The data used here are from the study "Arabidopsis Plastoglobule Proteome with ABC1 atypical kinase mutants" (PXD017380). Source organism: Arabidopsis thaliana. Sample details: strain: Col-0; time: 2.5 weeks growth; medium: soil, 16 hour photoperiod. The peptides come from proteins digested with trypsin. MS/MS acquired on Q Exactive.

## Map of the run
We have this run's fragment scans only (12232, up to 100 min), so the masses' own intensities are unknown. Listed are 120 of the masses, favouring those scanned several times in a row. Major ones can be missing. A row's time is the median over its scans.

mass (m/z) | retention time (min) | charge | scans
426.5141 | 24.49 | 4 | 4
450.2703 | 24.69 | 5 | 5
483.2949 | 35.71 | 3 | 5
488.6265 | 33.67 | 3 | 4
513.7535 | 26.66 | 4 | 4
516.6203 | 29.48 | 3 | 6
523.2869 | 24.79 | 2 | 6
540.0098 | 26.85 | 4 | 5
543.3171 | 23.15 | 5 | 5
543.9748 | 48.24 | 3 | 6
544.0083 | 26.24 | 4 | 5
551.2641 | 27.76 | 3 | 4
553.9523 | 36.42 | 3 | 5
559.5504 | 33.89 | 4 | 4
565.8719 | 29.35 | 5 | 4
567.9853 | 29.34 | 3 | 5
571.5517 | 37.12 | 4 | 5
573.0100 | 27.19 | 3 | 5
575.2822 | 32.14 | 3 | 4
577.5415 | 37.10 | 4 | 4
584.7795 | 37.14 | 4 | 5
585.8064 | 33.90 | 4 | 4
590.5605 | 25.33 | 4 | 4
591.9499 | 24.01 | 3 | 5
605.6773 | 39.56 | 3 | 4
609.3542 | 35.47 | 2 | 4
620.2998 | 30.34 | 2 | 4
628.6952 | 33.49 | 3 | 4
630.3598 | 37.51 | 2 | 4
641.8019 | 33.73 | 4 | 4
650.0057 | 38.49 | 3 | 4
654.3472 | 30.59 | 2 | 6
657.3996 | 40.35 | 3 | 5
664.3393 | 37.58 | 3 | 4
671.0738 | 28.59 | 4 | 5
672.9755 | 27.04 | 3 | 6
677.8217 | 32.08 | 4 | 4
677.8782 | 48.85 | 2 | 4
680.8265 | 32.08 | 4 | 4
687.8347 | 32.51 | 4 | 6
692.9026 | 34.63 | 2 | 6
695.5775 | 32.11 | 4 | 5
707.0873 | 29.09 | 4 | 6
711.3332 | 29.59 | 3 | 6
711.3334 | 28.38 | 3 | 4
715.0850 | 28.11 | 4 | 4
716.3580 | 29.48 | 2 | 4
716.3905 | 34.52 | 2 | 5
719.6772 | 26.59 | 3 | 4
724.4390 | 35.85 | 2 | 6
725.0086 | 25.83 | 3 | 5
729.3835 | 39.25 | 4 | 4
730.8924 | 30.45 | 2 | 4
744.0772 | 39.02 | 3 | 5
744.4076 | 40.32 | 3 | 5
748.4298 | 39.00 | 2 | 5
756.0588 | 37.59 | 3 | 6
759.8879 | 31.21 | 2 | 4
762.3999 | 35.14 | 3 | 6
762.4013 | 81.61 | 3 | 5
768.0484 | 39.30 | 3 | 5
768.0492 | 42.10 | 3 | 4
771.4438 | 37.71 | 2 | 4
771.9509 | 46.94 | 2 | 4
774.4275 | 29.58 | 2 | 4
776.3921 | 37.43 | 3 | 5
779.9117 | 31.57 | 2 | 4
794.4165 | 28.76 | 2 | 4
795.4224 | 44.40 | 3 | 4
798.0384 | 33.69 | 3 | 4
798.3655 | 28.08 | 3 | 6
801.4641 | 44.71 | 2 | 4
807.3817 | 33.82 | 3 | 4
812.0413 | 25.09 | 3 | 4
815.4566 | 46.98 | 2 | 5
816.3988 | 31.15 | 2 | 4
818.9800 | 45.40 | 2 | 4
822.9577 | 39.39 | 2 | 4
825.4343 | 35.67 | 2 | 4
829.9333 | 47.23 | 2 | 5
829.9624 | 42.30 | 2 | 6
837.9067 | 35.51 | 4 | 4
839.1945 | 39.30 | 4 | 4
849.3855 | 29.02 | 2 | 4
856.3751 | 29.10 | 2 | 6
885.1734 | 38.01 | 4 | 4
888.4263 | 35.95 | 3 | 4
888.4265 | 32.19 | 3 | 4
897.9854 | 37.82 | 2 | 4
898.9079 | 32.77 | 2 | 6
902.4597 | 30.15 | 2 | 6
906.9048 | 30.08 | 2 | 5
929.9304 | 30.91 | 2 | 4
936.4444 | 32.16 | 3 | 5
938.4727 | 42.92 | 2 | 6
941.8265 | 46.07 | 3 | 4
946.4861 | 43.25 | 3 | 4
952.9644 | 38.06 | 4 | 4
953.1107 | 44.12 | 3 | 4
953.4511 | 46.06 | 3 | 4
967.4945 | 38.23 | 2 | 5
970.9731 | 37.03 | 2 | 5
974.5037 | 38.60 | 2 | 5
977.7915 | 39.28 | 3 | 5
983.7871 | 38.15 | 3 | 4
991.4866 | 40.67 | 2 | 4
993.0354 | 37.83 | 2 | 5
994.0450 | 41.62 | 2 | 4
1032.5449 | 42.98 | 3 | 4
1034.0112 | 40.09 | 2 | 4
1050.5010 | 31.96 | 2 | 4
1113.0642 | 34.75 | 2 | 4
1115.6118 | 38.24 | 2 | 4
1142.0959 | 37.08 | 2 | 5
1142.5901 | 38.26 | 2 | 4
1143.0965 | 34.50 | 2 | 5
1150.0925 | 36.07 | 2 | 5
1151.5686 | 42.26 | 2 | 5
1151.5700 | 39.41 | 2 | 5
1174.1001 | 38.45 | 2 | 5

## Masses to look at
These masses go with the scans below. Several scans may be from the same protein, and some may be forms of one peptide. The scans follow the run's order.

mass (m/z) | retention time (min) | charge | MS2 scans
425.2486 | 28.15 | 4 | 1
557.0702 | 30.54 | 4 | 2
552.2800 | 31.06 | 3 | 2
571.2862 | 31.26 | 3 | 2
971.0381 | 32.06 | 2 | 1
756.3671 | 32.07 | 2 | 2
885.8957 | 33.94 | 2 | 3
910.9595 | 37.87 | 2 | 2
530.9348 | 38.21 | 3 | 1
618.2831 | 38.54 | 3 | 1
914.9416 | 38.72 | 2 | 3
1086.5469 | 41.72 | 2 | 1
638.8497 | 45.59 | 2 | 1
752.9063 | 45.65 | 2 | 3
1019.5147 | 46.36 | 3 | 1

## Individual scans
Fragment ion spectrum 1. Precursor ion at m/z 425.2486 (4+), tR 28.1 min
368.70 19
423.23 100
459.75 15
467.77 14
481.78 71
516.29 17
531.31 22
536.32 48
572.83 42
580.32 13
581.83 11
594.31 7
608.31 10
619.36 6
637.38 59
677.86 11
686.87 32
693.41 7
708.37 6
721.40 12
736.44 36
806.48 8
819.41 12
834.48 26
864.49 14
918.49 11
Labelled peaks: 536.32 (y4), 637.38 (y5), 736.44 (y6), 864.49 (y7), 594.31 (y10^2), 686.87 (y11^2), 834.48 (b7), 481.78 (b8^2), 531.31 (b9^2), 581.83 (b10^2), 619.36 (y5-H2O), 677.86 (y11-H2O^2), 572.83 (b10-H2O^2)
Proposed peptide: ILVK(+57.02)EGHQVTLFTR, 0.60; ILVKEGH(+57.02)QVTLFTR, 0.10
From: Chloroplast stem-loop binding protein of 41 kDa b, chloroplastic (CSP41B, Q9SA52), if the peptide is right

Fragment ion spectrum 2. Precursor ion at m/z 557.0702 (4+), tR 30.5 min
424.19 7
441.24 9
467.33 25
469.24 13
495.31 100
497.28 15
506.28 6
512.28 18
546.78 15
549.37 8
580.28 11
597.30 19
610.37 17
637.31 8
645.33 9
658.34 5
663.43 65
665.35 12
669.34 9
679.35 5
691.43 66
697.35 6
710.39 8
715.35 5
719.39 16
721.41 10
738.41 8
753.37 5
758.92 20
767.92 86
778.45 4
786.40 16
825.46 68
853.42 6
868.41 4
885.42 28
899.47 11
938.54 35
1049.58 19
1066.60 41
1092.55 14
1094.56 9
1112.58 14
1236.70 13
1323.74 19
Labelled peaks: 497.28 (y4), 610.37 (y5), 738.41 (y6), 825.46 (y7), 938.54 (y8), 1066.60 (y9), 1236.70 (y11), 1323.74 (y12), 719.39 (y13^2), 767.92 (y14^2), 512.28 (y14^3), 495.31 (b5), 691.43 (b7), 721.41 (y6-NH3), 1049.58 (y9-NH3), 710.39 (y13-H2O^2), 758.92 (y14-H2O^2), 663.43 (a7), 597.30 (internal-PNSGIQ)
Proposed peptide: AGRPIPVPNSGIQISQLGH(+57.02)VK, 0.65; AGRPIPVPNSGIQISQLGHVK(+57.02), 0.05
From: Chloroplast stem-loop binding protein of 41 kDa b, chloroplastic (CSP41B, Q9SA52), if the peptide is right

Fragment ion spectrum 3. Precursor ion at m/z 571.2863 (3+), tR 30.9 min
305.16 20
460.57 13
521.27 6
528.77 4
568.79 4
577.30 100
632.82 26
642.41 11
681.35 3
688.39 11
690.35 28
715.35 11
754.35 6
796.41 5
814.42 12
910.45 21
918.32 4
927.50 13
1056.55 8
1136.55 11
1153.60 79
Labelled peaks: 521.27 (y4), 715.35 (y5), 814.42 (y6), 927.50 (y7), 1056.55 (y8), 528.77 (y8^2), 1153.60 (y9), 577.30 (y9^2), 690.35 (y11^2), 568.79 (y9-NH3^2), 632.82 (y10-H2O^2), 681.35 (y11-H2O^2)
Proposed peptide: AGGFPEPEIVH(+57.02)YNPK, 0.90
From: Chloroplast stem-loop binding protein of 41 kDa b, chloroplastic (CSP41B, Q9SA52)

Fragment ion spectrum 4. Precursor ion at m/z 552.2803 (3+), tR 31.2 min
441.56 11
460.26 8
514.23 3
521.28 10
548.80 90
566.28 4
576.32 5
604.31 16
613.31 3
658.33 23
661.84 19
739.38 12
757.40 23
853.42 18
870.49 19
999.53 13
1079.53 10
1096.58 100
Relative to scan 3, the neutral mass is about 57.02 Da lighter. Moved by the same mass: scan 3's y5 to 658.33, y6 to 757.40, y7 to 870.49, y8 to 999.53, y9 to 1096.58.
Labelled peaks: 658.33 (y5), 757.40 (y6), 870.49 (y7), 999.53 (y8), 1096.58 (y9), 548.80 (y9^2), 613.31 (y10^2), 661.84 (y11^2), 604.31 (y10-H2O^2), 566.28 (internal-PEPEI), 576.32 (internal-PEIVH), 739.38 (internal-PEIVHY)
Proposed peptide: AGGFPEPEIVHYNPK, 0.99
From: Chloroplast stem-loop binding protein of 41 kDa b, chloroplastic (CSP41B, Q9SA52)

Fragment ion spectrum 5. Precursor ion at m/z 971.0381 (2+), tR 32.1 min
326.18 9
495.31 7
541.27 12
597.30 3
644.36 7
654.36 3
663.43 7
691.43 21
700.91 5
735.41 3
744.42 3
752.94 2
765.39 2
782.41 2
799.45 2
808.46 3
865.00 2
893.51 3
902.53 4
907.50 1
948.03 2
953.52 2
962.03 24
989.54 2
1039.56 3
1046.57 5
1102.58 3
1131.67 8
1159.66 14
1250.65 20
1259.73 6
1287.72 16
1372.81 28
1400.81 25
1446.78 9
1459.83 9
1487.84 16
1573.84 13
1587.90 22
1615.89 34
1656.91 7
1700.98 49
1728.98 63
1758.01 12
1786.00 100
Labelled peaks: 326.18 (y3), 541.27 (y5), 654.36 (y6), 782.41 (y7), 1039.56 (y10), 1250.65 (y12), 1446.78 (y14), 1656.91 (y16), 495.31 (b5), 691.43 (b7), 902.53 (b9), 989.54 (b10), 1046.57 (b11), 1159.66 (b12), 1287.72 (b13), 644.36 (b13^2), 1400.81 (b14), 700.91 (b14^2), 1487.84 (b15), 744.42 (b15^2), 1615.89 (b16), 808.46 (b16^2), 1728.98 (b17), 865.00 (b17^2), 1786.00 (b18), 893.51 (b18^2), 765.39 (y7-NH3), 735.41 (b15-H2O^2), 799.45 (b16-H2O^2), 663.43 (a7), 1131.67 (a12), 1372.81 (a14), 1459.83 (a15), 1587.90 (a16), 1700.98 (a17), 1758.01 (a18), 962.03 (prec-H2O^2), 597.30 (internal-PNSGIQ)
Proposed peptide: AGRPIPVPNSGIQISQLGH, 0.99
From: Chloroplast stem-loop binding protein of 41 kDa b, chloroplastic (CSP41B, Q9SA52)

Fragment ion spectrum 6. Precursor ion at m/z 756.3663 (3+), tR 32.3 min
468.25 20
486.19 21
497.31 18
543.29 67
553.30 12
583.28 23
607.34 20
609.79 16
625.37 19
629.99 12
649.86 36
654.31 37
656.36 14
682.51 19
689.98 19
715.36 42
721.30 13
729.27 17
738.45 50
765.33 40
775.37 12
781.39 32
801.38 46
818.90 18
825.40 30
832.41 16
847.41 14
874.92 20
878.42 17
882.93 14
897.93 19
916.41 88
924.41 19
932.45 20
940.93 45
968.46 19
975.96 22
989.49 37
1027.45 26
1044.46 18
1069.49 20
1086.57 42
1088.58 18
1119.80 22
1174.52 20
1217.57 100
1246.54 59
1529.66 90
Labelled peaks: 468.25 (y4), 583.28 (y5), 654.31 (y6), 801.38 (y7), 916.41 (y8), 1044.46 (y9), 1246.54 (y11), 1529.66 (y14), 765.33 (y14^2), 497.31 (b5), 625.37 (b6), 738.45 (b7), 1027.45 (y9-NH3), 940.93 (y17-H2O^2)
Proposed peptide: SPIAKQLPGESDQDFADFSSK, 0.99
From: Chloroplast stem-loop binding protein of 41 kDa b, chloroplastic (CSP41B, Q9SA52)

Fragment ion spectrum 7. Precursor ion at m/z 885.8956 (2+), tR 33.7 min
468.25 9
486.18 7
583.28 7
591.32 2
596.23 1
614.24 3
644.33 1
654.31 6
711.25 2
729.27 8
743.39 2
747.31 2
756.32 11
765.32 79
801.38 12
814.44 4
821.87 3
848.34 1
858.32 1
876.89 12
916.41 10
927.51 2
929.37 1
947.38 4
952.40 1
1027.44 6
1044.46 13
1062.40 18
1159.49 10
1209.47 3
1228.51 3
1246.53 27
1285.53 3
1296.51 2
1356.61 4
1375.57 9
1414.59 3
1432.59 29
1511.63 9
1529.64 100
Relative to scan 6, the neutral mass is about 496.30 Da lighter. The peaks in common include that scan's y5, y6, y7, y8, y9, y11, y14 and y14^2.
Labelled peaks: 468.25 (y4), 583.28 (y5), 654.31 (y6), 801.38 (y7), 916.41 (y8), 1044.46 (y9), 1159.49 (y10), 1246.53 (y11), 1375.57 (y12), 1432.59 (y13), 1529.64 (y14), 765.32 (y14^2), 821.87 (y15^2), 1027.44 (y9-NH3), 1228.51 (y11-H2O), 1414.59 (y13-H2O), 1511.63 (y14-H2O), 756.32 (y14-H2O^2), 952.40 (b9-H2O), 1285.53 (b12-H2O), 876.89 (prec-H2O^2), 486.18 (internal-PGESD), 614.24 (internal-PGESDQ)
Proposed peptide: QLPGESDQDFADFSSK, 0.99
From: Chloroplast stem-loop binding protein of 41 kDa b, chloroplastic (CSP41B, Q9SA52)

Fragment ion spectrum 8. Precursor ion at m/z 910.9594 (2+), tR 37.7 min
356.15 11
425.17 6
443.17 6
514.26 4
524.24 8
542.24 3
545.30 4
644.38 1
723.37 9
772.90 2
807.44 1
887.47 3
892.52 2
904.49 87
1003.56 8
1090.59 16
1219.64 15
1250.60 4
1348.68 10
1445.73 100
Labelled peaks: 545.30 (y5), 644.38 (y6), 807.44 (y7), 904.49 (y8), 1003.56 (y9), 1090.59 (y10), 1219.64 (y11), 1348.68 (y12), 1445.73 (y13), 723.37 (y13^2), 772.90 (y14^2), 887.47 (y8-NH3)
Proposed peptide: EFVPEESVPYVGEALR, 0.99
From: Uroporphyrinogen decarboxylase 2, chloroplastic (HEME2, O22886)

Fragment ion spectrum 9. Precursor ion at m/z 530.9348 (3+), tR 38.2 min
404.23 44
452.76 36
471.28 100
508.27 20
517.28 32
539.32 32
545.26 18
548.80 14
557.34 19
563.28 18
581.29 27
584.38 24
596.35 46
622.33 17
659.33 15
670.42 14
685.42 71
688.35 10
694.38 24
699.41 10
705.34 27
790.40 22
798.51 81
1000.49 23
Labelled peaks: 581.29 (y5), 694.38 (y6), 404.23 (y7^2), 452.76 (y8^2), 517.28 (y9^2), 563.28 (y5-H2O), 508.27 (y9-H2O^2), 622.33 (y11-H2O^2)
Proposed peptide: EAEEVEPILEALPK, carrying an aluminium ion in place of three protons (+23.958 Da) at an undetermined site, 0.40
From: Chloroplast stem-loop binding protein of 41 kDa b, chloroplastic (CSP41B, Q9SA52), if the peptide is right

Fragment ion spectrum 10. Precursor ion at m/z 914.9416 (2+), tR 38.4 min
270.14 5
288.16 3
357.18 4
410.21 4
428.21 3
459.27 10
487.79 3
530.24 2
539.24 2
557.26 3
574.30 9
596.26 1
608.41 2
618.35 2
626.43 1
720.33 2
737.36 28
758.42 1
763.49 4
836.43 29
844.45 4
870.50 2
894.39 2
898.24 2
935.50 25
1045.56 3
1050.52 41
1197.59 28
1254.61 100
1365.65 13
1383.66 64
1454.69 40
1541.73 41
Labelled peaks: 459.27 (y4), 574.30 (y5), 737.36 (y6), 836.43 (y7), 935.50 (y8), 1050.52 (y9), 1197.59 (y10), 1254.61 (y11), 1383.66 (y12), 1454.69 (y13), 1541.73 (y14), 288.16 (b3), 894.39 (b9), 720.33 (y6-NH3), 1365.65 (y12-H2O), 270.14 (b3-H2O), 428.21 (b5-H2O), 557.26 (b6-H2O)
Proposed peptide: SSLSAEGFDVVYDINGR, 0.99
From: Chloroplast stem-loop binding protein of 41 kDa b, chloroplastic (CSP41B, Q9SA52)

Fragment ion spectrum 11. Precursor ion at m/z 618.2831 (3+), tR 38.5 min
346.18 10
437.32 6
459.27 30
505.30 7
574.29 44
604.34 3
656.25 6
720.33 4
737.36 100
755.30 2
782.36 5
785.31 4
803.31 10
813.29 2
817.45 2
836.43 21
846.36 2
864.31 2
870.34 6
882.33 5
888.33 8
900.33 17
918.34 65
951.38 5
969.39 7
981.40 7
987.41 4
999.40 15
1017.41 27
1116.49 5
Relative to scan 10, the neutral mass is about 23.96 Da heavier. Recurring here: that scan's y4, y5, y6 and y7. Shifted by that mass: that scan's b9 to 918.34.
Labelled peaks: 346.18 (y3), 459.27 (y4), 574.29 (y5), 737.36 (y6), 836.43 (y7), 656.25 (b7), 803.31 (b8), 918.34 (b9), 1017.41 (b10), 1116.49 (b11), 720.33 (y6-NH3), 785.31 (b8-H2O), 900.33 (b9-H2O), 999.40 (b10-H2O)
Proposed peptide: SSLSAEGFDVVYDINGR + an aluminium ion in place of three protons (+23.958 Da) (site open), 0.90
From: Chloroplast stem-loop binding protein of 41 kDa b, chloroplastic (CSP41B, Q9SA52)

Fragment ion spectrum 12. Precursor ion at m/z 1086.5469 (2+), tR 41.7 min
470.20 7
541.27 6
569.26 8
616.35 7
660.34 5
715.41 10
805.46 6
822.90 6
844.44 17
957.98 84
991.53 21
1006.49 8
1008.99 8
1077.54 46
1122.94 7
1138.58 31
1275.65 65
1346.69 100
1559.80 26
Labelled peaks: 616.35 (y5), 715.41 (y6), 991.53 (y8), 1138.58 (y9), 1275.65 (y10), 1346.69 (y11), 1559.80 (y13), 957.98 (y16^2), 1077.54 (prec-H2O^2), 569.26 (internal-PEENV)
Proposed peptide: VGTPEENVAHFFEVAQEIR, 0.99
From: Uroporphyrinogen decarboxylase 2, chloroplastic (HEME2, O22886)

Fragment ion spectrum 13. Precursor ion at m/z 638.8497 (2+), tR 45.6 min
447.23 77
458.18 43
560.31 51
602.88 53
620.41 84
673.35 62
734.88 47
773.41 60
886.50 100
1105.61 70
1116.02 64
Labelled peaks: 447.23 (y4), 560.31 (y5), 773.41 (y7), 886.50 (y8)
Proposed peptide: ATAFLNVLGNEK, 0.90
From: Chloroplast stem-loop binding protein of 41 kDa b, chloroplastic (CSP41B, Q9SA52)

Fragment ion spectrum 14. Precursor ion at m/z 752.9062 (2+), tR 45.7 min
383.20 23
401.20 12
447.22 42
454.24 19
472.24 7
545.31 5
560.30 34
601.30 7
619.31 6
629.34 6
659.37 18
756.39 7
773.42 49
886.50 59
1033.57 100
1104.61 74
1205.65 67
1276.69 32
Against scan 13, this peptide measures about 228.11 Da heavier. Recurring here: that scan's y4, y5, y7 and y8.
Labelled peaks: 447.22 (y4), 560.30 (y5), 659.37 (y6), 773.42 (y7), 886.50 (y8), 1033.57 (y9), 1104.61 (y10), 1205.65 (y11), 1276.69 (y12), 401.20 (b4), 472.24 (b5), 619.31 (b6), 756.39 (y7-NH3), 383.20 (b4-H2O), 601.30 (b6-H2O)
Proposed peptide: DLATAFLNVLGNEK, 0.99
From: Chloroplast stem-loop binding protein of 41 kDa b, chloroplastic (CSP41B, Q9SA52)

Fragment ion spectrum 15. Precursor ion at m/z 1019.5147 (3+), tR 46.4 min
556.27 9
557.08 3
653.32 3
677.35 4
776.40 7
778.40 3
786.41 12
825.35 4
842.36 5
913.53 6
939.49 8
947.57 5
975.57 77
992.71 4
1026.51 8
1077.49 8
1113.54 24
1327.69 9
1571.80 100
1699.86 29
Labelled peaks: 677.35 (y7), 776.40 (y8), 939.49 (y9), 1026.51 (y10), 1113.54 (y11), 1327.69 (y13), 1571.80 (y15), 786.41 (y15^2), 1699.86 (y17), 842.36 (b8), 825.35 (b8-NH3)
Proposed peptide: NEVNNEAAVLGFVGAPFTLSSYVIEGGSSK, 0.90
From: Uroporphyrinogen decarboxylase 2, chloroplastic (HEME2, O22886)

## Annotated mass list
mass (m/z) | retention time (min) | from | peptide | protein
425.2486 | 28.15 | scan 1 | ILVK(+57.02)EGHQVTLFTR (uncertain) | CSP41B, if the peptide is right
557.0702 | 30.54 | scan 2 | AGRPIPVPNSGIQISQLGH(+57.02)VK (uncertain) | CSP41B, if the peptide is right
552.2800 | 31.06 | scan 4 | AGGFPEPEIVHYNPK | CSP41B
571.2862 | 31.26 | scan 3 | AGGFPEPEIVH(+57.02)YNPK | CSP41B
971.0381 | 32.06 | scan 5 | AGRPIPVPNSGIQISQLGH | CSP41B
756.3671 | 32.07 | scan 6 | SPIAKQLPGESDQDFADFSSK | CSP41B
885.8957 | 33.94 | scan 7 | QLPGESDQDFADFSSK | CSP41B
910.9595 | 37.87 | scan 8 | EFVPEESVPYVGEALR | HEME2
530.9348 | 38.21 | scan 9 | EAEEVEPILEALPK plus an aluminium ion in place of three protons (+23.958 Da), site not determined (only a guess) | CSP41B, if the peptide is right
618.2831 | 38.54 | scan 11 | SSLSAEGFDVVYDINGR and an aluminium ion in place of three protons (+23.958 Da), position not fixed by the fragments | CSP41B
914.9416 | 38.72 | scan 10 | SSLSAEGFDVVYDINGR | CSP41B
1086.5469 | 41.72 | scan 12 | VGTPEENVAHFFEVAQEIR | HEME2
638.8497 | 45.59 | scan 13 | ATAFLNVLGNEK | CSP41B
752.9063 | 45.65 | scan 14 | DLATAFLNVLGNEK | CSP41B
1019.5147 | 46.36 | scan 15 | NEVNNEAAVLGFVGAPFTLSSYVIEGGSSK | HEME2

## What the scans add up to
- Scans 3, 4, 5, 6, 7, 10, 11, 13 and 14: 7 peptides of Chloroplast stem-loop binding protein of 41 kDa b, chloroplastic (CSP41B, Q9SA52). These scans cover residues 88-108, 124-140, 231-249, 252-265 and 291-305 of its 378 residues. Scans 1, 2 and 9 may belong here too.
- Scans 8, 12 and 15: 3 peptides of Uroporphyrinogen decarboxylase 2, chloroplastic (HEME2, O22886). These scans cover residues 161-176, 180-209 and 375-393 of its 394 residues.